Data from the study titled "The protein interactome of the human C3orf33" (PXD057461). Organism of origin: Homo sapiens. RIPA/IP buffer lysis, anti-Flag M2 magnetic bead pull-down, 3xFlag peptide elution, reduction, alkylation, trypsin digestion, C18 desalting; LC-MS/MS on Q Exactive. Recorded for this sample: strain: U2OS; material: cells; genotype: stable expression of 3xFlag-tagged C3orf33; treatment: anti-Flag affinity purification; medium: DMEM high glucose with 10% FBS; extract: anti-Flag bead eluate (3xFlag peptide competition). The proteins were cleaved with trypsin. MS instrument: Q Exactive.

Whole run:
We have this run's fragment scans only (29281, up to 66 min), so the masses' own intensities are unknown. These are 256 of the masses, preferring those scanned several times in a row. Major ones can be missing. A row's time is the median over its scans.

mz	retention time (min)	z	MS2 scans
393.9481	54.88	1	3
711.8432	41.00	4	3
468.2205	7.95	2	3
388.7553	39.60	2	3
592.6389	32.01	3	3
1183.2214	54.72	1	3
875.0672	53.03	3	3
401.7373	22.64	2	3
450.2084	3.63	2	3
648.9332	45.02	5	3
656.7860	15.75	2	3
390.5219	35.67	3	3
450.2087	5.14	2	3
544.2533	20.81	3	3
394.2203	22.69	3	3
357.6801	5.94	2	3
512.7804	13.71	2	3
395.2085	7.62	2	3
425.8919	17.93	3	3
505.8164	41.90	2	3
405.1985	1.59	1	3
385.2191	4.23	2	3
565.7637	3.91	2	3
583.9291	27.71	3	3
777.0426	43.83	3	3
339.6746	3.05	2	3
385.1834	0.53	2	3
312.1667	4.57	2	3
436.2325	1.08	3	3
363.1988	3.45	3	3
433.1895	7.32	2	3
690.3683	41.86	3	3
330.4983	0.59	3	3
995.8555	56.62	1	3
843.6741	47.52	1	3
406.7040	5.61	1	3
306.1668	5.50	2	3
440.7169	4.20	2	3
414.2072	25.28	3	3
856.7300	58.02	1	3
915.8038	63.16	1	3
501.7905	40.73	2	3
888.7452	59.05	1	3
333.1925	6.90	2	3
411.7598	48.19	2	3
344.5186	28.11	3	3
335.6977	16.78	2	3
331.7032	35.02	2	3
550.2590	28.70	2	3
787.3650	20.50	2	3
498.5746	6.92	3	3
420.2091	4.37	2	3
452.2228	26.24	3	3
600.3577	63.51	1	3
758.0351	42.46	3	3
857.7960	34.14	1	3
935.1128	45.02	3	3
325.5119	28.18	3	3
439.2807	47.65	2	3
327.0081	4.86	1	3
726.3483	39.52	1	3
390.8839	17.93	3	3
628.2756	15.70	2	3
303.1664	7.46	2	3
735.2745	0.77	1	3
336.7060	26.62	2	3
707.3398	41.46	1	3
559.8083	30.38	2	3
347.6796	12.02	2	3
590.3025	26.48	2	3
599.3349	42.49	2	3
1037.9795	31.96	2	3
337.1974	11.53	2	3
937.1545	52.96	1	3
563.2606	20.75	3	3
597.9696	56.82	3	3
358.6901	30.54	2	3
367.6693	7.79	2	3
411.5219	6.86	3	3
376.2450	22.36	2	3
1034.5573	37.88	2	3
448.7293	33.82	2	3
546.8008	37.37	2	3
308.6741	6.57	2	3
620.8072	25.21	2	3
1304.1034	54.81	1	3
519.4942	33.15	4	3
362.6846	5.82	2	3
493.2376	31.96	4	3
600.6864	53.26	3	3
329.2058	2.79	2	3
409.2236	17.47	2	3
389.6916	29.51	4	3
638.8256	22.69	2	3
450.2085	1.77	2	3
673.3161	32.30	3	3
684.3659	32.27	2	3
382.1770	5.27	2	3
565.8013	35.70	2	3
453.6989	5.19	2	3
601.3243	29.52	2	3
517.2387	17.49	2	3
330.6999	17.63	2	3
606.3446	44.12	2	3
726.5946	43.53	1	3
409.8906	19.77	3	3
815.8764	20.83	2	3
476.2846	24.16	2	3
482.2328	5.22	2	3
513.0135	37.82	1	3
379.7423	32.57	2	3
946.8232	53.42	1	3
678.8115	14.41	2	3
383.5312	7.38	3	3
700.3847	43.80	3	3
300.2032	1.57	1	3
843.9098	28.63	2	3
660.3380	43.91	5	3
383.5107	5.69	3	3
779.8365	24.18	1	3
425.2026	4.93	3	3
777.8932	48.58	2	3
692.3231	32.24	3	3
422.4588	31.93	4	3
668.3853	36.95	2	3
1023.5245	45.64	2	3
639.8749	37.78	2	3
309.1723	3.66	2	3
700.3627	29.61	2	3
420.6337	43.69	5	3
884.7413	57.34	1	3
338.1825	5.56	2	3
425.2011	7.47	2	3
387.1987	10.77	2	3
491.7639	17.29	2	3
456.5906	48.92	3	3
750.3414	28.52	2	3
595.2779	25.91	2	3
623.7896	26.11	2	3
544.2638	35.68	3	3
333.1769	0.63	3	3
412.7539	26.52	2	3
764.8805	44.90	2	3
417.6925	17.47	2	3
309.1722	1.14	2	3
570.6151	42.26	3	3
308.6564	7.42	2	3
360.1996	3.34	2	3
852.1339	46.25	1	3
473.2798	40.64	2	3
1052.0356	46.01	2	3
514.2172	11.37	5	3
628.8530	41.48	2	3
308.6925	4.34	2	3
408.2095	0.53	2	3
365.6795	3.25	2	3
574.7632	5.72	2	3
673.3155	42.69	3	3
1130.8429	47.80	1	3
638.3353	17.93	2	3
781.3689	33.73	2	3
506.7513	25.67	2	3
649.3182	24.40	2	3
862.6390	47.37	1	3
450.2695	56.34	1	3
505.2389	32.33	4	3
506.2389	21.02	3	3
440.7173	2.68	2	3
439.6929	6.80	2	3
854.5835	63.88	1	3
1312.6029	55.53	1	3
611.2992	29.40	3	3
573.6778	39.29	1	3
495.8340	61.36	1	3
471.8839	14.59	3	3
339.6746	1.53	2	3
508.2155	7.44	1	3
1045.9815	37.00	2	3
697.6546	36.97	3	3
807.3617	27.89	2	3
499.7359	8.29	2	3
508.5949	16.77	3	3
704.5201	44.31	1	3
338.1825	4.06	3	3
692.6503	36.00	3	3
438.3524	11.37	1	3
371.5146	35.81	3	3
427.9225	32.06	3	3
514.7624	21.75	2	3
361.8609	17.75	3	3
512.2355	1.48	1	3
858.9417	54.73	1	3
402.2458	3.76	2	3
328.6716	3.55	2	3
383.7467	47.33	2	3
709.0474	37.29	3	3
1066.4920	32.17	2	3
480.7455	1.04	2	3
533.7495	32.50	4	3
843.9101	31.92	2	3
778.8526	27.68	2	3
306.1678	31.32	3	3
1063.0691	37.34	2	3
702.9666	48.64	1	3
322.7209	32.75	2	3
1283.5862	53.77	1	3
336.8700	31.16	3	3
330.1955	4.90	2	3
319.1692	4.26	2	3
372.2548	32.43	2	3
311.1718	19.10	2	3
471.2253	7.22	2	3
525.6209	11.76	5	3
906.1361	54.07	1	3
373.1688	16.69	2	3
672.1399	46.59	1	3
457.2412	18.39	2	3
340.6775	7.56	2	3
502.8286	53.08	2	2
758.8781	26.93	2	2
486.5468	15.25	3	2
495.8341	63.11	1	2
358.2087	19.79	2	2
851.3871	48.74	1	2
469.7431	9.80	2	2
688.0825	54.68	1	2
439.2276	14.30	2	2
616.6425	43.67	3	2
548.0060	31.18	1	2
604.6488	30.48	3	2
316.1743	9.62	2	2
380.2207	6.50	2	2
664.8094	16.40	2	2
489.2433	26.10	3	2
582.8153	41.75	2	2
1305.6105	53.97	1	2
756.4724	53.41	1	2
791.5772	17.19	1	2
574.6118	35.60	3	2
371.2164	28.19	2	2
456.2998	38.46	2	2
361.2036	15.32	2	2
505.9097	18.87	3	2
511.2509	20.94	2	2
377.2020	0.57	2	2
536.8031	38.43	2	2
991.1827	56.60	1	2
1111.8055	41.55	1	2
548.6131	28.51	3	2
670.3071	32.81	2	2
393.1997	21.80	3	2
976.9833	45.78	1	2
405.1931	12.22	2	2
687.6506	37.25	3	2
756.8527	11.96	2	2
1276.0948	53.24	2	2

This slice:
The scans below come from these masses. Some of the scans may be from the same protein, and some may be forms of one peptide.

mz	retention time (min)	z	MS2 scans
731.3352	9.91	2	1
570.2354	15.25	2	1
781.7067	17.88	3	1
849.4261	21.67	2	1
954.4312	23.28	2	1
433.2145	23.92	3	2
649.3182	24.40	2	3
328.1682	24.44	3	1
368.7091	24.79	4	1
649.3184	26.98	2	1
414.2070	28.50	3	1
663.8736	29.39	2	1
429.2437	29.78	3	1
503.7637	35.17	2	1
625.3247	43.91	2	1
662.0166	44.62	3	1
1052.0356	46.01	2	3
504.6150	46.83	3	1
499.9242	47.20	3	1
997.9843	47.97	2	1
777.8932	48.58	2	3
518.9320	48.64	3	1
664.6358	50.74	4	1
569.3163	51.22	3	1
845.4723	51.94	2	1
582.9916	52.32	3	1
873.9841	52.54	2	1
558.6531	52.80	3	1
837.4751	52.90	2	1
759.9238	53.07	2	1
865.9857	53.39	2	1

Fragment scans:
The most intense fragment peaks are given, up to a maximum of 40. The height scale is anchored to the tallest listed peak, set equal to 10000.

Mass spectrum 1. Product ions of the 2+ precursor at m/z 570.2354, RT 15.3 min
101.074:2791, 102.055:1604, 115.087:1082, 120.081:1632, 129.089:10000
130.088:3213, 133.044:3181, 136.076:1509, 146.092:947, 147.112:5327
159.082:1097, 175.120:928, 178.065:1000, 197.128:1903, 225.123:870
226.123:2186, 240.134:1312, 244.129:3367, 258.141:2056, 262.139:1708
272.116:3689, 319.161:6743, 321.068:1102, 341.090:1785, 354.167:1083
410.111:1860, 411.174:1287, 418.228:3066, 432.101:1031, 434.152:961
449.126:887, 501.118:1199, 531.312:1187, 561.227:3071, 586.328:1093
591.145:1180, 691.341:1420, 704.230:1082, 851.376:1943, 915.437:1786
Marked peaks: y(1)-NH3 130.088 | y(1) 147.112 | y(2)-H2O 244.129 | y(2) 262.139 | y(3) 319.161 | int(C(+57.02)C(+57.02)) 321.068 | y(4) 418.228 | b(3)-NH3 432.101 | int(C(+57.02)C(+57.02)I) 434.152 | b(3) 449.126 | y(5) 531.312 | prec-H2O^2 561.227 | b(4)-H2O 591.145 | y(6) 691.341 | b(5)-H2O 704.230 | y(7) 851.376
Best hit: QC(+57.02)C(+57.02)C(+57.02)IVGDK
Probability correct: 0.99
Source protein: Kelch domain-containing protein 3 (KLHDC3, Q9BQ90)

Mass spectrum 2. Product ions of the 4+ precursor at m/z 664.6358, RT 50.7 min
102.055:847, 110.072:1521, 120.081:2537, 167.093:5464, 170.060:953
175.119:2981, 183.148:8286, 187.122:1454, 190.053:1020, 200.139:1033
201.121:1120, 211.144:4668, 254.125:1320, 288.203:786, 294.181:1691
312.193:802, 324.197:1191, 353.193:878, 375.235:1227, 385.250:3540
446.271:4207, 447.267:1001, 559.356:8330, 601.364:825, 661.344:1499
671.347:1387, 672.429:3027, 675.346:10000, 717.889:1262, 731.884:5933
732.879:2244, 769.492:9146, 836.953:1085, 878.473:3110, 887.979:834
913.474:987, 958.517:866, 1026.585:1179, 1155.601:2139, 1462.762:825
Marked peaks: immonium E 102.055 | immonium H 110.072 | y(1) 175.119 | int(IP-CO) 183.148 | int(SL) 201.121 | int(IP) 211.144 | y(2) 288.203 | int(PIT-H2O) 294.181 | int(PIT) 312.193 | y(3) 375.235 | y(7)^2 385.250 | y(4) 446.271 | y(5) 559.356 | b(6) 671.347 | b(11)^2 675.346 | b(12)^2 731.884 | y(7) 769.492 | b(14)^2 836.953 | b(15)-H2O^2 878.473 | b(8) 913.474 | b(10) 1155.601 | b(12) 1462.762
Best hit: RITENGLEIEH(+57.02)IPITLPIIASLR
Probability correct: 0.75
Also possible: none of these [0.25]
Source protein: Protein C3orf33 (C3orf33, Q6P1S2), if the peptide is right

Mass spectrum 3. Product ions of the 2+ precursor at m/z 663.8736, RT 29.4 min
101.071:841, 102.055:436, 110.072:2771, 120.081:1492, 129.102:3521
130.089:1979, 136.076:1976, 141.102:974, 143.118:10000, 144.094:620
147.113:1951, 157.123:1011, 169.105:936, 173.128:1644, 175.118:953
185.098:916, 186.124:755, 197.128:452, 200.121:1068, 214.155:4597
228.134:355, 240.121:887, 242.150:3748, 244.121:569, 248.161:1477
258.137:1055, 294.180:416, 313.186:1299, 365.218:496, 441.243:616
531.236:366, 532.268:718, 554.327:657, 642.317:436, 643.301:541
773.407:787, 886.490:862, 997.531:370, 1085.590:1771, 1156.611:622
Marked peaks: immonium Q 101.071 | immonium E 102.055 | y(1)-H2O 129.102 | a(1) 143.118 | y(1) 147.113 | a(2) 214.155 | b(2) 242.150 | b(3) 313.186 | b(4) 441.243 | y(4) 532.268 | b(5) 554.327 | y(5)-H2O 642.317 | y(5)-NH3 643.301 | y(6) 773.407 | y(7) 886.490 | y(8)-NH3 997.531 | y(9) 1085.590 | y(10) 1156.611
Best hit: (+57.02)-IAAQLLQQEQK
Probability correct: 0.85
Also possible: none of these [0.15]
Source protein: Leucine-rich repeat and calponin homology domain-containing protein 2 (LRCH2, Q5VUJ6)

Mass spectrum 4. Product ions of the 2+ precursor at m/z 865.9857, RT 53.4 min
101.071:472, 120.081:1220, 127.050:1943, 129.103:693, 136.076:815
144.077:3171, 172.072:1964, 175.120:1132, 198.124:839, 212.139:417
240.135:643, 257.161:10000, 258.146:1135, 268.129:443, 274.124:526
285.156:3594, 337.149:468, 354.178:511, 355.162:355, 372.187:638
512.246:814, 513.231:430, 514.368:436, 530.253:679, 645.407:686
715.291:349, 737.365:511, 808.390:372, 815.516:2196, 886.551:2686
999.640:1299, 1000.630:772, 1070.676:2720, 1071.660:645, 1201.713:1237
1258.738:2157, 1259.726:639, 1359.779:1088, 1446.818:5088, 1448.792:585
Marked peaks: a(1) 144.077 | b(1) 172.072 | y(1) 175.120 | a(2) 257.161 | b(2)-NH3 268.129 | b(2) 285.156 | b(3)-H2O 354.178 | b(3)-NH3 355.162 | b(3) 372.187 | b(5)-H2O 512.246 | b(5)-NH3 513.231 | y(4) 514.368 | b(5) 530.253 | y(5) 645.407 | y(7) 815.516 | y(8) 886.551 | y(9) 999.640 | y(10) 1070.676 | y(11) 1201.713 | y(12) 1258.738 | y(13) 1359.779 | y(14) 1446.818
Best hit: (+57.02)-NISTGMAIAGIMLLLR
Probability correct: 0.80
Also possible: none of these [0.20]
Source protein: Protein C3orf33 (C3orf33, Q6P1S2), if the peptide is right

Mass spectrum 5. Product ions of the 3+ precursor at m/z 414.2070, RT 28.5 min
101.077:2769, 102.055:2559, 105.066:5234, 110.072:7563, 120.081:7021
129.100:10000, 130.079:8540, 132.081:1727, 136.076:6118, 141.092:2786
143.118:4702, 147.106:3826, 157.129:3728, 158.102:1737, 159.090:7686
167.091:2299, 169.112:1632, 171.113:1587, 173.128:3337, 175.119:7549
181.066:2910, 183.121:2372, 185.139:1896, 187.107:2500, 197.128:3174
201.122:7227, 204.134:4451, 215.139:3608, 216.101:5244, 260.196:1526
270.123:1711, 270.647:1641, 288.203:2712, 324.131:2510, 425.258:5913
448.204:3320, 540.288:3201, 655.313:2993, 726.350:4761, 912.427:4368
Marked peaks: immonium H 110.072 | immonium W 159.090 | a(2) 173.128 | y(1) 175.119 | b(2) 201.122 | y(4)^2 270.647 | y(2) 288.203 | y(3) 425.258 | y(7)-NH3^2 448.204 | y(4) 540.288 | y(5) 655.313 | y(6) 726.350 | y(7) 912.427
Best hit: ISQWADDHLR
Probability correct: 0.99
Source protein: Protein C3orf33 (C3orf33, Q6P1S2)

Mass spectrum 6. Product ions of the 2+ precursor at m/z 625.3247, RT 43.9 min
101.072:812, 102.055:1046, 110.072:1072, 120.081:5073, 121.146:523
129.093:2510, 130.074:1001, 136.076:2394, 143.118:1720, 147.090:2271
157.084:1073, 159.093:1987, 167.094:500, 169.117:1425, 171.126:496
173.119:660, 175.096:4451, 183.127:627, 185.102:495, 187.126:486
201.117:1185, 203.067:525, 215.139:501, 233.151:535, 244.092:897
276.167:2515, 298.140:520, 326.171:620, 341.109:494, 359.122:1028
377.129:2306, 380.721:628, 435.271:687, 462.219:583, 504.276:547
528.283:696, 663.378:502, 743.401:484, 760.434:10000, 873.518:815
Marked peaks: immonium E 102.055 | immonium F 120.081 | b(3)-H2O 244.092 | int(DIP) 326.171 | b(4)-H2O 359.122 | b(4) 377.129 | y(6)^2 380.721 | y(3) 435.271 | y(5) 663.378 | y(6)-NH3 743.401 | y(6) 760.434 | y(7) 873.518
Best hit: SSSDIPVEFIR
Probability correct: 0.85
Also possible: none of these [0.15]
Source protein: Protein C3orf33 (C3orf33, Q6P1S2)

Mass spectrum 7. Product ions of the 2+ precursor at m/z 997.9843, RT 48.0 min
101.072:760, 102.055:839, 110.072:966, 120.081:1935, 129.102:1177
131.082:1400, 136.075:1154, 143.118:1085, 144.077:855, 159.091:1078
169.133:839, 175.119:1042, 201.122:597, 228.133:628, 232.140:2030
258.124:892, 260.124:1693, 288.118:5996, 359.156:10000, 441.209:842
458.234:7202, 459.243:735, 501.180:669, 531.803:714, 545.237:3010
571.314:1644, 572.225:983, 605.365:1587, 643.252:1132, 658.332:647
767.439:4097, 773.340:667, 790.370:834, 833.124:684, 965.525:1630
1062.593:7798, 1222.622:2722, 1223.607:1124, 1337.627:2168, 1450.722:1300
Marked peaks: immonium E 102.055 | a(1) 131.082 | immonium W 159.091 | y(1) 175.119 | y(2) 232.140 | int(AW) 258.124 | a(2) 260.124 | b(2) 288.118 | b(3) 359.156 | y(4)-NH3 441.209 | y(4) 458.234 | y(10)^2 531.803 | b(4) 545.237 | y(5) 571.314 | int(PPTPVL) 605.365 | b(5) 658.332 | y(7) 767.439 | b(6) 773.340 | y(9) 965.525 | y(10) 1062.593 | y(11) 1222.622 | y(12) 1337.627 | y(13) 1450.722
Best hit: (+57.02)-TEAWLDC(+57.02)PPTPVLPEGR
Probability correct: 0.50
Also possible: TE(+57.02)AWLDC(+57.02)PPTPVLPEGR [0.25]; none of these [0.25]
The peaks do not settle the modification site.
Source protein: Kelch domain-containing protein 3 (KLHDC3, Q9BQ90), if the peptide is right

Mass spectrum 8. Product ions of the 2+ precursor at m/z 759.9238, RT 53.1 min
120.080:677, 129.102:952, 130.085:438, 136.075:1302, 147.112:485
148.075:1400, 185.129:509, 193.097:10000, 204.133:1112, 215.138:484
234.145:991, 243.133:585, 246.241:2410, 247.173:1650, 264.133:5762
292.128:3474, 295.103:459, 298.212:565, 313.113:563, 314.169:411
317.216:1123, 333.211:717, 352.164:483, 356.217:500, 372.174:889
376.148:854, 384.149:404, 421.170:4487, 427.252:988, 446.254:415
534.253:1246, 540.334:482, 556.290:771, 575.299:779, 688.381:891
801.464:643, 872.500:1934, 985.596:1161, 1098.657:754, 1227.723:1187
Marked peaks: y(1)-H2O 129.102 | y(1)-NH3 130.085 | immonium Y 136.075 | y(1) 147.112 | int(LA) 185.129 | a(1) 193.097 | y(2) 204.133 | int(EL-CO) 215.138 | int(EL) 243.133 | a(2) 264.133 | b(2) 292.128 | int(LLA) 298.212 | int(AEL) 314.169 | y(3) 317.216 | int(ELL) 356.217 | int(IEE) 372.174 | b(3) 421.170 | int(AELL) 427.252 | y(4) 446.254 | b(4) 534.253 | y(5) 575.299 | y(6) 688.381 | y(7) 801.464 | y(8) 872.500 | y(9) 985.596 | y(10) 1098.657 | y(11) 1227.723
Best hit: (+57.02)-YAELLAIIEELGK
Probability correct: 0.70
Also possible: none of these [0.30]
Source protein: Cyclin-dependent kinase 2-associated protein 1 (CDK2AP1, O14519), if the peptide is right

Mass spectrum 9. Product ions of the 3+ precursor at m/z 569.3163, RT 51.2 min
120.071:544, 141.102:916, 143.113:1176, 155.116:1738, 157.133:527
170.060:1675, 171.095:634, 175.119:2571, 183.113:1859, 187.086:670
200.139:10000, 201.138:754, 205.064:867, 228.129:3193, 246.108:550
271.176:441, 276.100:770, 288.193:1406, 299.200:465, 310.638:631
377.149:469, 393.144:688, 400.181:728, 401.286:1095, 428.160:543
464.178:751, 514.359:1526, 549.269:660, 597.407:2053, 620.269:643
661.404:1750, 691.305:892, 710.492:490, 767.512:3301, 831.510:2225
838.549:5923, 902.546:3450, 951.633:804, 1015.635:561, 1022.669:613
Marked peaks: y(1) 175.119 | a(2) 200.139 | int(STG) 246.108 | y(2)-NH3 271.176 | int(GM(+15.99)A) 276.100 | int(TGM(+15.99)A) 377.149 | int(STGM(+15.99)) 393.144 | y(3) 401.286 | y(5)-CH4SO 597.407 | b(6) 620.269 | y(5) 661.404 | b(7) 691.305 | y(6)-CH4SO 710.492 | y(7)-CH4SO 767.512 | y(7) 831.510 | y(8)-CH4SO 838.549 | y(8) 902.546 | y(9)-CH4SO 951.633 | y(9) 1015.635 | y(10)-CH4SO 1022.669
Best hit: NISTGM(+15.99)AIAGIM(+15.99)LLLR
Probability correct: 0.90
Source protein: Protein C3orf33 (C3orf33, Q6P1S2)

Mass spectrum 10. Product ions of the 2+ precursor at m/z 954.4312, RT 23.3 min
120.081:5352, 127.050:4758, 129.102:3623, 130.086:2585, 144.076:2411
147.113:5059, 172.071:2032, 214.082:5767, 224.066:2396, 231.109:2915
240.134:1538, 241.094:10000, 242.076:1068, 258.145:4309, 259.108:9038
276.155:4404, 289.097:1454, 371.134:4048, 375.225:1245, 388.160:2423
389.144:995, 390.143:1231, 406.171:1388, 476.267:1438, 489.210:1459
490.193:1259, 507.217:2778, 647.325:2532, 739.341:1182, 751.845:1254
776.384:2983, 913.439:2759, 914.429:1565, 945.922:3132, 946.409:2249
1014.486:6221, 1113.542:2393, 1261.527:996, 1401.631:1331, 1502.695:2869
Marked peaks: immonium F 120.081 | y(1)-H2O 129.102 | y(1)-NH3 130.086 | a(1) 144.076 | y(1) 147.113 | b(1) 172.071 | a(2) 231.109 | b(2)-H2O 241.094 | b(2)-NH3 242.076 | y(2)-H2O 258.145 | b(2) 259.108 | y(2) 276.155 | int(C(+57.02)Q) 289.097 | y(3) 375.225 | b(3)-H2O 388.160 | b(3)-NH3 389.144 | int(TC(+57.02)Q) 390.143 | b(3) 406.171 | y(4) 476.267 | b(4)-H2O 489.210 | b(4)-NH3 490.193 | b(4) 507.217 | y(6) 647.325 | y(13)^2 751.845 | y(7) 776.384 | y(8) 913.439 | prec-NH3^2 945.922 | y(9) 1014.486 | y(10) 1113.542 | b(10) 1261.527 | y(12) 1401.631 | y(13) 1502.695
Best hit: (+57.02)-NSFTC(+57.02)QVTHEGNTVEK
Probability correct: 0.90

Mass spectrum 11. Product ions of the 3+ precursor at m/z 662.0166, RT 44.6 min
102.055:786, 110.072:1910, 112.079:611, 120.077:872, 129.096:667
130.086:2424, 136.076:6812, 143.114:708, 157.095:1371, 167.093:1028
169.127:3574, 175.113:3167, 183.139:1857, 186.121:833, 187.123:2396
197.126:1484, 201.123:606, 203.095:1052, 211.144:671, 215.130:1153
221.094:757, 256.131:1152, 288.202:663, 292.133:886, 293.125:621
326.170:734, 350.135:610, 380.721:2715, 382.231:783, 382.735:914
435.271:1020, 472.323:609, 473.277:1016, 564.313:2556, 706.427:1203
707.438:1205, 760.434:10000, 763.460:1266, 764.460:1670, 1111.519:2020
Marked peaks: immonium E 102.055 | y(2) 288.202 | int(DIP) 326.170 | y(6)^2 380.721 | y(3) 435.271 | y(4) 564.313 | y(6) 760.434 | b(10) 1111.519
Best hit: (+57.02)-LTSKFTSSSDIPVEFIR
Probability correct: 0.15
Also possible: LTSKFTSSSD(+57.02)IPVEFIR [0.05]; LTSK(+57.02)FTSSSDIPVEFIR [0.05]; none of these [0.75]
The peaks do not settle the modification site.
Source protein: Protein C3orf33 (C3orf33, Q6P1S2), if the peptide is right

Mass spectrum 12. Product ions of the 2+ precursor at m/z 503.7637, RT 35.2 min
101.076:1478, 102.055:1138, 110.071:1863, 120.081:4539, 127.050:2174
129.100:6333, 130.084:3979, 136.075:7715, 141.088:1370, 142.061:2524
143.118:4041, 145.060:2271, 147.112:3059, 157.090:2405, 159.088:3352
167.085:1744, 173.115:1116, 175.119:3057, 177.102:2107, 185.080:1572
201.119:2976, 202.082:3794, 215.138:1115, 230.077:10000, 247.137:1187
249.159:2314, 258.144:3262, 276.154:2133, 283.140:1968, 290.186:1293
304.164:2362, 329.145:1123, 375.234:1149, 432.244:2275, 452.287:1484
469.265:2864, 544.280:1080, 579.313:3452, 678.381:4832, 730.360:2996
Marked peaks: immonium E 102.055 | immonium F 120.081 | a(1) 145.060 | y(1) 147.112 | a(2) 202.082 | b(2) 230.077 | y(2)-H2O 258.144 | y(2) 276.154 | int(VFG) 304.164 | b(3) 329.145 | y(4) 432.244 | y(5) 579.313 | y(6) 678.381
Best hit: (+57.02)-DGVVFGVEK
Probability correct: 0.60
Also possible: D(+57.02)GVVFGVEK [0.10]; none of these [0.30]
The peaks do not settle the modification site.
Source protein: Proteasome subunit alpha type-3 (PSMA3, P25788), if the peptide is right

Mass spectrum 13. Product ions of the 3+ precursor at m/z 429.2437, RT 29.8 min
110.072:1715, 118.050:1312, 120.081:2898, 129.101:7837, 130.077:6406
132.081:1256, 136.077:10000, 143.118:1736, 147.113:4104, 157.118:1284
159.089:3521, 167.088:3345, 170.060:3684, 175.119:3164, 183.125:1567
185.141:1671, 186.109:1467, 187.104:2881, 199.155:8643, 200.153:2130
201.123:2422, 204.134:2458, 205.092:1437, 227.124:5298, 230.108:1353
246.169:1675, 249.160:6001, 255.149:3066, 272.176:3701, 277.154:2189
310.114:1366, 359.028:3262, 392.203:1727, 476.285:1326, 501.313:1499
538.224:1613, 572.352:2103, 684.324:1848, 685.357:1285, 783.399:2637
Marked peaks: immonium H 110.072 | y(1)-H2O 129.101 | immonium Y 136.077 | y(1) 147.113 | y(6)^2 392.203 | y(5) 684.324 | y(6) 783.399
Best hit: IIYIVH(+57.02)DEVK
Probability correct: 0.30
Also possible: IIYIVHDE(+57.02)VK [0.05]; none of these [0.65]
The peaks do not settle the modification site.
Source protein: Proteasome subunit alpha type-3 (PSMA3, P25788), if the peptide is right

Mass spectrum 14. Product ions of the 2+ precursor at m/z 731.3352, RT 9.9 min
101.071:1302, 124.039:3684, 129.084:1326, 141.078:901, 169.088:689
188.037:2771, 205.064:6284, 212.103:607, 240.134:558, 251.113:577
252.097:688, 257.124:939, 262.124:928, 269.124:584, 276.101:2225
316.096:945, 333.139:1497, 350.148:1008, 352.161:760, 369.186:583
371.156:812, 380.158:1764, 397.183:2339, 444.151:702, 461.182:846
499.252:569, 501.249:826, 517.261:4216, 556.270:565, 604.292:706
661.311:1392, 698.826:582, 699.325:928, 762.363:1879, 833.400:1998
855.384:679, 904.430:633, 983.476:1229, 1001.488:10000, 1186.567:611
Marked peaks: immonium Q 101.071 | b(1) 205.064 | b(2)-CH4SO 212.103 | int(PAA) 240.134 | int(AGQ) 257.124 | b(3)-CH4SO 269.124 | b(2) 276.101 | int(PSAD) 371.156 | b(4)-CH4SO 397.183 | b(4)-NH3 444.151 | b(4) 461.182 | y(5)-H2O 499.252 | y(11)^2 501.249 | y(5) 517.261 | y(12)-H2O^2 556.270 | y(6) 604.292 | y(7) 661.311 | y(8) 762.363 | y(9) 833.400 | y(10) 904.430 | y(11)-H2O 983.476 | y(11) 1001.488 | y(13) 1186.567
Best hit: (+57.02)-M(+15.99)AGQPAATGSPSADK
Probability correct: 0.90
Source protein: Protein C3orf33 (C3orf33, Q6P1S2)

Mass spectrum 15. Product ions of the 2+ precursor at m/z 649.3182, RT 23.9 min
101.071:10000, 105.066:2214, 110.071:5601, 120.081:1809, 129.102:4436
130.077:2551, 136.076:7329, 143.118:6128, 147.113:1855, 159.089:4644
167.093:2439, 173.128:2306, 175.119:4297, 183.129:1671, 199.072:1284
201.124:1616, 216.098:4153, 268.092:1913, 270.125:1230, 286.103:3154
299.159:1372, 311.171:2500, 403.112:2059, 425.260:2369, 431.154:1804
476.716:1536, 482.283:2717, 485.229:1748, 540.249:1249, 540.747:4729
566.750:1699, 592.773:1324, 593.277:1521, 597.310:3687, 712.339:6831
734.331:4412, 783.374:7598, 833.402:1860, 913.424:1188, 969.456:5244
Relative to scan 5, this peptide measures about 57.02 Da heavier. Recurring here: that scan's b(2) and y(1). Moved by the same mass: that scan's y(3) to 482.283, y(4) to 597.310, y(5) to 712.339, y(6) to 783.374, y(7) to 969.456.
Marked peaks: immonium Q 101.071 | immonium H 110.071 | immonium W 159.089 | a(2) 173.128 | y(1) 175.119 | b(2) 201.124 | int(SQ) 216.098 | b(3)-H2O 311.171 | y(7)-NH3^2 476.716 | y(3) 482.283 | y(7)^2 485.229 | y(8)-H2O^2 540.249 | y(8)-NH3^2 540.747 | y(9)^2 592.773 | y(9)^2 isotope 593.277 | y(4) 597.310 | y(5) 712.339 | y(6) 783.374 | y(7) 969.456
Best hit: ISQWADDH(+57.02)LR
Probability correct: 0.70
Also possible: none of these [0.30]
Source protein: Protein C3orf33 (C3orf33, Q6P1S2), if the peptide is right

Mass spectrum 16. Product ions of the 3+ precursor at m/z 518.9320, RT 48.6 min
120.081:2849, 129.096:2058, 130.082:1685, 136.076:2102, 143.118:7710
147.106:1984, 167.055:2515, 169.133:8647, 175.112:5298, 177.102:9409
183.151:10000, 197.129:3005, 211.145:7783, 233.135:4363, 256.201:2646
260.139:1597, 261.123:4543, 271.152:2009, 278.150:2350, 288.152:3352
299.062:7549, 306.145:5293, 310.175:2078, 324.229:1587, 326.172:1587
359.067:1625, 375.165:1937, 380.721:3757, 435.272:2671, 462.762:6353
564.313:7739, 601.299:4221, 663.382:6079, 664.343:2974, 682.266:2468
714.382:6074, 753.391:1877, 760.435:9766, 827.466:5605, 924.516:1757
Against scan 6, the neutral mass is about 305.14 Da heavier. The peaks in common include scan 6's y(3), y(5), y(6) and y(6)^2. Shifted by that mass: scan 6's b(4) to 682.266 (b(6) here).
Marked peaks: immonium F 120.081 | a(1) 177.102 | a(2) 278.150 | b(2) 306.145 | int(DIP) 326.172 | b(3)-H2O 375.165 | y(6)^2 380.721 | y(3) 435.272 | y(4) 564.313 | y(5) 663.382 | b(6) 682.266 | y(6) 760.435
Best hit: (+57.02)-FTSSSDIPVEFIR
Probability correct: 0.65
Also possible: none of these [0.35]
Source protein: Protein C3orf33 (C3orf33, Q6P1S2), if the peptide is right

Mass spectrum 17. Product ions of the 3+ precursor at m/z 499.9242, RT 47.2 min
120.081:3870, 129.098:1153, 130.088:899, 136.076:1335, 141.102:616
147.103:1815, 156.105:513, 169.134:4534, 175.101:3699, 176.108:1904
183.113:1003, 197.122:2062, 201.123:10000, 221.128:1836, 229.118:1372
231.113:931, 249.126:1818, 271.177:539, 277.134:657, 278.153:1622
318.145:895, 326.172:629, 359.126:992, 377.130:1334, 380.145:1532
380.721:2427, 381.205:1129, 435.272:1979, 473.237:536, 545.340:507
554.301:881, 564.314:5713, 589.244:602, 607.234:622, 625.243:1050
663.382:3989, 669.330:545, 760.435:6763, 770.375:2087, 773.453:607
Compared with scan 6, this peptide measures about 248.12 Da heavier. The peaks in common include scan 6's y(3), y(5), y(6) and y(6)^2. Shifted by that mass: scan 6's b(4) to 625.243 (b(6) here).
Marked peaks: immonium F 120.081 | int(DI-CO) 201.123 | a(2) 221.128 | int(DI) 229.118 | b(2)-H2O 231.113 | b(2) 249.126 | y(2)-NH3 271.177 | b(3)-H2O 318.145 | int(DIP) 326.172 | int(SSSD) 377.130 | y(6)^2 380.721 | y(3) 435.272 | int(PVEF) 473.237 | y(4) 564.314 | b(6)-H2O 607.234 | b(6) 625.243 | y(5) 663.382 | y(6) 760.435
Best hit: FTSSSDIPVEFIR
Probability correct: 0.99
Source protein: Protein C3orf33 (C3orf33, Q6P1S2)

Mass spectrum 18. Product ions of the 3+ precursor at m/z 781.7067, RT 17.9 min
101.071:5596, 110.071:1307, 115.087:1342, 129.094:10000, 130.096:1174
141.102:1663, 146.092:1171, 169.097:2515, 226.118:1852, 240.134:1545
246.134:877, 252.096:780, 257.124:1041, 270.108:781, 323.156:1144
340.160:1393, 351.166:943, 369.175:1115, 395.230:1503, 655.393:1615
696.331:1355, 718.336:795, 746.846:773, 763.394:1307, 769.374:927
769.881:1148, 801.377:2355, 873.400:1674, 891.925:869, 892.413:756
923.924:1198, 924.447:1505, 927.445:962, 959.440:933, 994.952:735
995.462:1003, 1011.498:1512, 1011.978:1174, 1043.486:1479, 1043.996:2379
Marked peaks: a(2) 101.071 | b(3) 257.124 | y(15)-CH4SO^2 769.374 | y(15)-CH4SO^2 isotope 769.881 | y(15)^2 801.377 | y(17)^2 873.400 | y(18)-CH4SO^2 891.925 | y(18)^2 923.924 | y(19)-CH4SO^2 927.445 | y(19)^2 959.440 | y(20)^2 994.952 | y(20)^2 isotope 995.462 | y(21)^2 1043.486 | y(21)^2 isotope 1043.996
Best hit: AGQPAATGSPSADKDGM(+15.99)EPNVVAR with an M+1 precursor
Probability correct: 0.90
Source protein: Protein C3orf33 (C3orf33, Q6P1S2)

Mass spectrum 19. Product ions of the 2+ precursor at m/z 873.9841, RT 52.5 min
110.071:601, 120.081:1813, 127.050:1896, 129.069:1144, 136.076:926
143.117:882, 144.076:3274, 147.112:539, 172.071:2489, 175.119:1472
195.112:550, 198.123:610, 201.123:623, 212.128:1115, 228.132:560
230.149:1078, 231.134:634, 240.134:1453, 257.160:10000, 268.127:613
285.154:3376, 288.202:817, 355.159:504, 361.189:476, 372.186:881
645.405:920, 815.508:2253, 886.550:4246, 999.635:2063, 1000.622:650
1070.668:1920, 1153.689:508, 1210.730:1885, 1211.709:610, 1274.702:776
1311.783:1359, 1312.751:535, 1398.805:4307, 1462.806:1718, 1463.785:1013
Marked peaks: a(1) 144.076 | b(1) 172.071 | y(1) 175.119 | int(IS) 201.123 | a(2) 257.160 | b(2)-NH3 268.127 | b(2) 285.154 | y(2) 288.202 | b(3)-NH3 355.159 | b(3) 372.186 | y(5) 645.405 | y(7) 815.508 | y(8) 886.550 | y(9) 999.635 | y(10) 1070.668 | y(12)-CH4SO 1210.730 | y(13)-CH4SO 1311.783 | y(14)-CH4SO 1398.805 | y(14) 1462.806
Best hit: (+57.02)-NISTGM(+15.99)AIAGIMLLLR
Probability correct: 0.85
Also possible: none of these [0.15]
Source protein: Protein C3orf33 (C3orf33, Q6P1S2)

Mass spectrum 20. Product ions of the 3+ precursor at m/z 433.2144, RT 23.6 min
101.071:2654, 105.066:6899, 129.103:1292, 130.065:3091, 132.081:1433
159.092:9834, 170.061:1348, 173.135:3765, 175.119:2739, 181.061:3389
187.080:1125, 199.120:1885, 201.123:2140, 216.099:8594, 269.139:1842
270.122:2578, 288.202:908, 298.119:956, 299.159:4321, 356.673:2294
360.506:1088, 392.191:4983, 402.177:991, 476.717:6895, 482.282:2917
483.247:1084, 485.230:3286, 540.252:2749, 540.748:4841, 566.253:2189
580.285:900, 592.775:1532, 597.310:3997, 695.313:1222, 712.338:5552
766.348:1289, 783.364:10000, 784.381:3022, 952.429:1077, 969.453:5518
Compared with scan 5, this peptide measures about 57.02 Da heavier. Shared peaks include that scan's b(2), y(1) and y(2). Shifted by that mass, divided by the ion's charge: that scan's y(3) to 482.282, y(4) to 597.310, y(4)^2 to 299.159, y(5) to 712.338, y(7) to 969.453.
Marked peaks: immonium Q 101.071 | immonium W 159.092 | y(1) 175.119 | b(2) 201.123 | int(SQ) 216.099 | y(2) 288.202 | y(4)^2 299.159 | y(5)^2 356.673 | y(6)^2 392.191 | int(SQW) 402.177 | y(7)-NH3^2 476.717 | y(3) 482.282 | y(7)^2 485.230 | y(8)-H2O^2 540.252 | y(8)-NH3^2 540.748 | y(4)-NH3 580.285 | y(9)^2 592.775 | y(4) 597.310 | y(5)-NH3 695.313 | y(5) 712.338 | y(6)-NH3 766.348 | y(7)-NH3 952.429 | y(7) 969.453
Best hit: ISQWADDH(+57.02)LR
Probability correct: 0.90
Source protein: Protein C3orf33 (C3orf33, Q6P1S2)

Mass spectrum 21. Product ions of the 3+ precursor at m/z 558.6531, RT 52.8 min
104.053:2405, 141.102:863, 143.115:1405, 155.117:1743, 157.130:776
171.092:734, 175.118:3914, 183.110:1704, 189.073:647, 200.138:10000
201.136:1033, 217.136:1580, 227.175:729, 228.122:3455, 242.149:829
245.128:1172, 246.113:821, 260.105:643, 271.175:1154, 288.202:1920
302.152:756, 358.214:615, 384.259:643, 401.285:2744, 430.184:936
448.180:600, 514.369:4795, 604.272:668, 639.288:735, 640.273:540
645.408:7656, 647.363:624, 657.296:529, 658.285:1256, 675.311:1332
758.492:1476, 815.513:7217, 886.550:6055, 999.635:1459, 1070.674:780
Compared with scan 19, the neutral mass is about 73.02 Da lighter. The peaks in common include scan 19's y(1), y(2), y(5), y(7), y(8), y(9) and y(10).
Marked peaks: immonium M 104.053 | y(1) 175.118 | a(2) 200.138 | int(LL) 227.175 | int(IAG) 242.149 | int(GMA) 260.105 | y(2)-NH3 271.175 | y(2) 288.202 | int(GIM) 302.152 | int(IML) 358.214 | y(3)-NH3 384.259 | y(3) 401.285 | y(4) 514.369 | b(6) 604.272 | y(5) 645.408 | b(7)-H2O 657.296 | b(7)-NH3 658.285 | b(7) 675.311 | y(6) 758.492 | y(7) 815.513 | y(8) 886.550 | y(9) 999.635 | y(10) 1070.674
Best hit: NISTGMAIAGIMLLLR
Probability correct: 0.99
Source protein: Protein C3orf33 (C3orf33, Q6P1S2)

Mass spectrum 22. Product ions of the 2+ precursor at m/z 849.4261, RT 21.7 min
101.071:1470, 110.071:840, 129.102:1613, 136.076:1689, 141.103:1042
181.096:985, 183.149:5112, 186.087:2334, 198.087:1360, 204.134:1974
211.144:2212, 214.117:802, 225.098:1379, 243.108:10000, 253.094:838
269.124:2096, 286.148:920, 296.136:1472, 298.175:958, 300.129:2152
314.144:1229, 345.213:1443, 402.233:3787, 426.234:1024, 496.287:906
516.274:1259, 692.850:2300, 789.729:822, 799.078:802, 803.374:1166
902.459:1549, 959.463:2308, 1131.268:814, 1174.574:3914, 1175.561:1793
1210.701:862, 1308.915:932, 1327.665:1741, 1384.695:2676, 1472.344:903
Marked peaks: nothing assigned
Best hit: no confident match

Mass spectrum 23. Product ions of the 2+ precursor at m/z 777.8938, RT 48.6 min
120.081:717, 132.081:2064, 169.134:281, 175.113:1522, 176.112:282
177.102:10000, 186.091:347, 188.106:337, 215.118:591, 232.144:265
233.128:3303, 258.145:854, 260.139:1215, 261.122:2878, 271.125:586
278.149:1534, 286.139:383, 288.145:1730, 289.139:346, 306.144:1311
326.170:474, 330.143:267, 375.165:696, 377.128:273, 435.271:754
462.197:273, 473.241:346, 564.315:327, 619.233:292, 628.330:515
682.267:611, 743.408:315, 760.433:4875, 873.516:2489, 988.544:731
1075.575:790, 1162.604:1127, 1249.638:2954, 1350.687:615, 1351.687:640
Against scan 17, the neutral mass is about 57.02 Da heavier. Recurring here: that scan's y(3), y(4) and y(6). Shifted by that mass: scan 17's b(2) to 306.144, b(6) to 682.267.
Marked peaks: immonium F 120.081 | a(1) 177.102 | a(2) 278.149 | b(2) 306.144 | int(DIP) 326.170 | b(3)-H2O 375.165 | int(SSSD) 377.128 | y(3) 435.271 | b(4)-H2O 462.197 | int(PVEF) 473.241 | y(4) 564.315 | b(6) 682.267 | y(6)-NH3 743.408 | y(6) 760.433 | y(7) 873.516 | y(8) 988.544 | y(9) 1075.575 | y(10) 1162.604 | y(11) 1249.638 | y(12) 1350.687 | y(12) isotope 1351.687
Best hit: (+57.02)-FTSSSDIPVEFIR
Probability correct: 0.85
Also possible: none of these [0.15]
Source protein: Protein C3orf33 (C3orf33, Q6P1S2)

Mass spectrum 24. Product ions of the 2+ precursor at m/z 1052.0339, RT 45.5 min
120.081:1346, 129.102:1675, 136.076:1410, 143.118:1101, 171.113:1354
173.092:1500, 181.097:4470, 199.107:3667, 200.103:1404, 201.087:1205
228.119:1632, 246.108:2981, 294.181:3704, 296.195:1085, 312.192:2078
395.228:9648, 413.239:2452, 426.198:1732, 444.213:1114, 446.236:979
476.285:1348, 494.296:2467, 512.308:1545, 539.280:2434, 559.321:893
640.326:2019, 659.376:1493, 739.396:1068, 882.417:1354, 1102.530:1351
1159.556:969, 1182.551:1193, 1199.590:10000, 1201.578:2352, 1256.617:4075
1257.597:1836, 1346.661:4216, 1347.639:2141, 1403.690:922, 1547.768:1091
Marked peaks: nothing assigned
Best hit: not identified

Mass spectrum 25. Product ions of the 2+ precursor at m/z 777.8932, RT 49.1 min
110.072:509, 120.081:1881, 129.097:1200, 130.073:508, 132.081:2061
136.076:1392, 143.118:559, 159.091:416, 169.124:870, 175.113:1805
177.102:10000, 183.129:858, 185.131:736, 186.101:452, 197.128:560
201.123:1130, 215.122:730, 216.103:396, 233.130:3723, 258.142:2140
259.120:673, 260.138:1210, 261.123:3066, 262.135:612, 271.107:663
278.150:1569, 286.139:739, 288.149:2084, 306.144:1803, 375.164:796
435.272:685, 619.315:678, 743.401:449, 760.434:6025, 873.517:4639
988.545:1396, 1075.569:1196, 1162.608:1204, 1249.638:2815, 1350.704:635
The same precursor as scan 23. Recurring here: that scan's b(2), y(3), y(6), y(7), y(8), y(9), y(10) and y(11).
Marked peaks: immonium F 120.081 | a(1) 177.102 | int(PV) 197.128 | a(2) 278.150 | b(2) 306.144 | b(3)-H2O 375.164 | y(3) 435.272 | y(6)-NH3 743.401 | y(6) 760.434 | y(7) 873.517 | y(8) 988.545 | y(9) 1075.569 | y(10) 1162.608 | y(11) 1249.638
Best hit: (+57.02)-FTSSSDIPVEFIR
Probability correct: 0.70
Also possible: none of these [0.30]
Source protein: Protein C3orf33 (C3orf33, Q6P1S2), if the peptide is right

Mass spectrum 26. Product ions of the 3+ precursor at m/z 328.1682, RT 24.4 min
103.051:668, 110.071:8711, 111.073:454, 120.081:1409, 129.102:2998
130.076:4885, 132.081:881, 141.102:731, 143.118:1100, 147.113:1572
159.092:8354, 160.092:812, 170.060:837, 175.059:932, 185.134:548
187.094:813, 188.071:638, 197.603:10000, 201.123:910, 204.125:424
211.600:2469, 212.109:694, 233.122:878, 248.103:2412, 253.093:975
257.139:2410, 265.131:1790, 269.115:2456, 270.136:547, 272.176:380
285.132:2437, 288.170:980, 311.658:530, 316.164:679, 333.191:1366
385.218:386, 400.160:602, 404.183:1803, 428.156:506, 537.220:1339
Marked peaks: immonium H 110.071 | immonium H isotope 111.073 | immonium F 120.081 | y(1)-H2O 129.102 | y(1) 147.113 | immonium W 159.092 | b(3)^2 211.600 | int(HD) 253.093 | a(2) 257.139 | b(4)^2 269.115 | b(2) 285.132 | y(2)-NH3 316.164 | y(2) 333.191 | int(FHD) 400.160 | b(3)-H2O 404.183 | b(4) 537.220
Best hit: HFHDLWK
Probability correct: 0.99
Source protein: Kelch domain-containing protein 3 (KLHDC3, Q9BQ90)

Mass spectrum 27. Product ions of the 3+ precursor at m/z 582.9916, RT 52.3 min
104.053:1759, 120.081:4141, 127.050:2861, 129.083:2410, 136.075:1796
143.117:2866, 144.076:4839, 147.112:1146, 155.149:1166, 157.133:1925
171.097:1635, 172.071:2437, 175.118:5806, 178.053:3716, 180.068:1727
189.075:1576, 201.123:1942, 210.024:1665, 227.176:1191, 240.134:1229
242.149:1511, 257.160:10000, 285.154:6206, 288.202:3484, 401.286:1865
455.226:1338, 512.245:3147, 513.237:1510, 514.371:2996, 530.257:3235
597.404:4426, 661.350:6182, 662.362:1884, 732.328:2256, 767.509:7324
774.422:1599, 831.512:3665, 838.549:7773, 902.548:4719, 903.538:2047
The same neutral mass as scan 19, at another charge and at about the same time. A modification may sit on another residue here, which would move the fragments between the two sites. The peaks in common include scan 19's b(1), b(2), y(1) and y(2).
Marked peaks: immonium M 104.053 | a(1) 144.076 | b(1) 172.071 | y(1) 175.118 | int(IS) 201.123 | int(LL) 227.176 | int(IAG) 242.149 | a(2) 257.160 | b(2) 285.154 | y(2) 288.202 | y(3) 401.286 | b(4)-H2O 455.226 | b(5)-H2O 512.245 | y(4) 514.371 | b(5) 530.257 | y(5)-CH4SO 597.404 | b(7) 732.328 | y(7)-CH4SO 767.509 | y(7) 831.512 | y(8)-CH4SO 838.549 | y(8) 902.548
Best hit: (+57.02)-NISTGMAIAGIM(+15.99)LLLR
Probability correct: 0.90
Source protein: Protein C3orf33 (C3orf33, Q6P1S2)

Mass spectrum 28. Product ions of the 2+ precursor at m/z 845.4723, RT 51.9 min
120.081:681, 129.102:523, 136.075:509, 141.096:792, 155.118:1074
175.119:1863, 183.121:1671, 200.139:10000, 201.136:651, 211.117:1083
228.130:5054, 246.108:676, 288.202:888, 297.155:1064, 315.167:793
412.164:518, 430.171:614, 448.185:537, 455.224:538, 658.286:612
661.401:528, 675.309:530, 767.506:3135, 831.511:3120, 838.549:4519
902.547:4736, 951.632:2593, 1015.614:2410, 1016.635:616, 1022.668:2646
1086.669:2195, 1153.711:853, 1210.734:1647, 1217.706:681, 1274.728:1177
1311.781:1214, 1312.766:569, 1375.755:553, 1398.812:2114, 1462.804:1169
Relative to scan 9, the neutral mass is about 16.00 Da lighter. Shared peaks include scan 9's y(1), y(5), y(7), y(8) and y(9). Shifted by that mass: scan 9's b(7) to 675.309.
Marked peaks: y(1) 175.119 | a(2) 200.139 | b(2) 228.130 | int(STG) 246.108 | y(2) 288.202 | b(3)-H2O 297.155 | b(3) 315.167 | b(5)-H2O 455.224 | b(7)-NH3 658.286 | y(5) 661.401 | b(7) 675.309 | y(7)-CH4SO 767.506 | y(7) 831.511 | y(8)-CH4SO 838.549 | y(8) 902.547 | y(9)-CH4SO 951.632 | y(9) 1015.614 | y(10)-CH4SO 1022.668 | y(10) 1086.669 | y(11)-CH4SO 1153.711 | y(12)-CH4SO 1210.734 | y(11) 1217.706 | y(12) 1274.728 | y(13)-CH4SO 1311.781 | y(13) 1375.755 | y(14)-CH4SO 1398.812 | y(14) 1462.804
Best hit: NISTGMAIAGIM(+15.99)LLLR
Probability correct: 0.99
Source protein: Protein C3orf33 (C3orf33, Q6P1S2)

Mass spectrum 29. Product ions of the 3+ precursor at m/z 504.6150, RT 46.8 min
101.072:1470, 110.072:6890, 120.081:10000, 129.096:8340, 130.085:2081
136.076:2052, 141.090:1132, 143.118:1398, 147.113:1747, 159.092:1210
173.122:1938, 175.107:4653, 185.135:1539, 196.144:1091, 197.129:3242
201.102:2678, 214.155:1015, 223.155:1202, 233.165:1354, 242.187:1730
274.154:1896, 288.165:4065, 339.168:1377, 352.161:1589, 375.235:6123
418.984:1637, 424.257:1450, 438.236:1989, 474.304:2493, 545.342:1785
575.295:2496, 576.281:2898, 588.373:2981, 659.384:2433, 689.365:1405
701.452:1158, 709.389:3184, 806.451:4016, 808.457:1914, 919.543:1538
Marked peaks: a(1) 101.072 | immonium H 110.072 | immonium F 120.081 | a(2) 214.155 | b(3)-H2O 339.168 | int(DVH) 352.161 | y(3) 375.235 | b(4)-H2O 438.236 | y(4) 474.304 | y(5) 545.342 | b(5)-H2O 575.295 | b(5)-NH3 576.281 | y(6) 659.384 | b(6)-NH3 689.365 | y(7) 806.451 | y(8) 919.543
Best hit: QIDVHIFNAVSLR
Probability correct: 0.99
Source protein: Kelch domain-containing protein 3 (KLHDC3, Q9BQ90)

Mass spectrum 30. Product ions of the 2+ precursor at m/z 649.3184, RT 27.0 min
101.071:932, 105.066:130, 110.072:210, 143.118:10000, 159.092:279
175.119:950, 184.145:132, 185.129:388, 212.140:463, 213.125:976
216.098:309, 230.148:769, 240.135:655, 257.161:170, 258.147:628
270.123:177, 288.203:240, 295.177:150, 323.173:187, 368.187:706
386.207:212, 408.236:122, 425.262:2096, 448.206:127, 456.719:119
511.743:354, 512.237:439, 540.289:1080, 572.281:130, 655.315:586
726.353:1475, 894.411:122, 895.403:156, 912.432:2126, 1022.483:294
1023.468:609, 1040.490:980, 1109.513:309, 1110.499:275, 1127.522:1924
Relative to scan 5, the neutral mass is about 57.02 Da heavier. The peaks in common include that scan's y(1), y(2), y(3), y(4), y(5), y(6) and y(7). Shifted by that mass: that scan's b(2) to 258.147.
Marked peaks: immonium Q 101.071 | immonium H 110.072 | a(1) 143.118 | immonium W 159.092 | y(1) 175.119 | int(SQ) 216.098 | a(2) 230.148 | b(2)-H2O 240.135 | b(2) 258.147 | y(2) 288.203 | b(3) 386.207 | y(3)-NH3 408.236 | y(3) 425.262 | y(7)-NH3^2 448.206 | y(7)^2 456.719 | y(8)-H2O^2 511.743 | y(8)-NH3^2 512.237 | y(4) 540.289 | b(4) 572.281 | y(5) 655.315 | y(6) 726.353 | y(7)-NH3 895.403 | y(7) 912.432 | y(8)-H2O 1022.483 | y(8)-NH3 1023.468 | y(8) 1040.490 | y(9)-H2O 1109.513 | y(9)-NH3 1110.499 | y(9) 1127.522
Best hit: (+57.02)-ISQWADDHLR
Probability correct: 0.85
Also possible: none of these [0.15]
Source protein: Protein C3orf33 (C3orf33, Q6P1S2)

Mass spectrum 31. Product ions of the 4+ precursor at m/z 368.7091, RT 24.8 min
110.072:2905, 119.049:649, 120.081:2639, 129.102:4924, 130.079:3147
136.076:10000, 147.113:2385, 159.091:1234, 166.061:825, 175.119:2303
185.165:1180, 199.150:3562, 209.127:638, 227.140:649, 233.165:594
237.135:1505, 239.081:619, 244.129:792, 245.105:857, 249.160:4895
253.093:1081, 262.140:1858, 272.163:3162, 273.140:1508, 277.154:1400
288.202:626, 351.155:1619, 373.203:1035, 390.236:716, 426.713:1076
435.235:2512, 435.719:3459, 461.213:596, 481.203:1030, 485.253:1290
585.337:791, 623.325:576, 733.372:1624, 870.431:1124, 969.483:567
Marked peaks: immonium H 110.072 | y(1)-H2O 129.102 | immonium Y 136.076 | y(1) 147.113 | y(2)-H2O 244.129 | y(2) 262.140 | y(3)-NH3 373.203 | b(3) 390.236 | y(7)-H2O^2 426.713 | y(7)^2 435.719 | int(VHDE) 481.203 | y(8)^2 485.253 | y(10)^2 623.325 | y(6) 733.372 | y(7) 870.431
Best hit: IIYIVHDEVKDK
Probability correct: 0.99
Source protein: Proteasome subunit alpha type-3 (PSMA3, P25788)

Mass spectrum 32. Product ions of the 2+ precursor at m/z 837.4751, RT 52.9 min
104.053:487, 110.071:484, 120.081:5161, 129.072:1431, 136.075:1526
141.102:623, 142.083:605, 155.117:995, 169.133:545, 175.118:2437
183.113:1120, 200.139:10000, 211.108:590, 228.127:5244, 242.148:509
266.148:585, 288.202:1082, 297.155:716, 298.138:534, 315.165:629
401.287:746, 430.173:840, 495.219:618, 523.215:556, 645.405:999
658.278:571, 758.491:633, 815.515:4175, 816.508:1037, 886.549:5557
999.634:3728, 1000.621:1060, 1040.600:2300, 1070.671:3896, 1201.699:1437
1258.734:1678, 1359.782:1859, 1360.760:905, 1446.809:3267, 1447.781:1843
The same neutral mass as scan 21, in a different charge state and at about the same time. The peaks in common include that scan's y(2), y(3), y(5), y(6), y(7), y(8), y(9) and y(10).
Marked peaks: immonium M 104.053 | y(1) 175.118 | a(2) 200.139 | b(2)-NH3 211.108 | int(IAG) 242.148 | y(2) 288.202 | b(3)-H2O 297.155 | b(3)-NH3 298.138 | b(3) 315.165 | y(3) 401.287 | y(5) 645.405 | b(7)-NH3 658.278 | y(6) 758.491 | y(7) 815.515 | y(8) 886.549 | y(9) 999.634 | y(10) 1070.671 | y(11) 1201.699 | y(12) 1258.734 | y(13) 1359.782 | y(14) 1446.809
Best hit: NISTGMAIAGIMLLLR
Probability correct: 0.99
Source protein: Protein C3orf33 (C3orf33, Q6P1S2)

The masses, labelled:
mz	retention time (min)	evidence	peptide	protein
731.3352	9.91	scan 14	(+57.02)-M(+15.99)AGQPAATGSPSADK	C3orf33
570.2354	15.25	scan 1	QC(+57.02)C(+57.02)C(+57.02)IVGDK	KLHDC3
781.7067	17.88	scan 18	AGQPAATGSPSADKDGM(+15.99)EPNVVAR with an M+1 precursor	C3orf33
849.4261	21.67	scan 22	unknown	-
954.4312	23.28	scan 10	(+57.02)-NSFTC(+57.02)QVTHEGNTVEK	-
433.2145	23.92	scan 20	ISQWADDH(+57.02)LR	C3orf33
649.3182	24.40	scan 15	ISQWADDH(+57.02)LR (uncertain)	C3orf33, if the peptide is right
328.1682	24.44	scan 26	HFHDLWK	KLHDC3
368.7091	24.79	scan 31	IIYIVHDEVKDK	PSMA3
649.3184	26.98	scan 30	(+57.02)-ISQWADDHLR	C3orf33
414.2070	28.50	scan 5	ISQWADDHLR	C3orf33
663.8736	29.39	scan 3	(+57.02)-IAAQLLQQEQK	LRCH2
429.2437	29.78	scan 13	IIYIVH(+57.02)DEVK (only a guess)	PSMA3, if the peptide is right
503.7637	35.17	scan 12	(+57.02)-DGVVFGVEK (uncertain)	PSMA3, if the peptide is right
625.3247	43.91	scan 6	SSSDIPVEFIR	C3orf33
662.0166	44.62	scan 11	(+57.02)-LTSKFTSSSDIPVEFIR (only a guess)	C3orf33, if the peptide is right
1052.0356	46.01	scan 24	unknown	-
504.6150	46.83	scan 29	QIDVHIFNAVSLR	KLHDC3
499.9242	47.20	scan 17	FTSSSDIPVEFIR	C3orf33
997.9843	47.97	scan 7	(+57.02)-TEAWLDC(+57.02)PPTPVLPEGR (uncertain)	KLHDC3, if the peptide is right
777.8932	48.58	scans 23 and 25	(+57.02)-FTSSSDIPVEFIR	C3orf33
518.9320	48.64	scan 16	(+57.02)-FTSSSDIPVEFIR (uncertain)	C3orf33, if the peptide is right
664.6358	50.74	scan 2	RITENGLEIEH(+57.02)IPITLPIIASLR (uncertain)	C3orf33, if the peptide is right
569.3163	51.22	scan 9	NISTGM(+15.99)AIAGIM(+15.99)LLLR	C3orf33
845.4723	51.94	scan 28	NISTGMAIAGIM(+15.99)LLLR	C3orf33
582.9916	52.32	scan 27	(+57.02)-NISTGMAIAGIM(+15.99)LLLR	C3orf33
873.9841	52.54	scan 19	(+57.02)-NISTGM(+15.99)AIAGIMLLLR	C3orf33
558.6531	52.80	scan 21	NISTGMAIAGIMLLLR	C3orf33
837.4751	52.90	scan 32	NISTGMAIAGIMLLLR	C3orf33
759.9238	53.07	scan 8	(+57.02)-YAELLAIIEELGK (uncertain)	CDK2AP1, if the peptide is right
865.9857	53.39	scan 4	(+57.02)-NISTGMAIAGIMLLLR (uncertain)	C3orf33, if the peptide is right

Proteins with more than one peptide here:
- Scans 1, 26 and 29: 3 peptides of Kelch domain-containing protein 3 (KLHDC3, Q9BQ90). These scans cover residues 43-55, 264-270 and 294-302 of its 382 residues. Scan 7 may belong here too.
- Scans 5, 6, 9, 14, 17, 18, 19, 20, 21, 23, 27, 28, 30 and 32: 6 peptides of Protein C3orf33 (C3orf33, Q6P1S2). These scans cover residues 1-35, 39-54 and 62-74 of its 294 residues. Scans 2, 4, 11, 15, 16 and 25 may belong here too.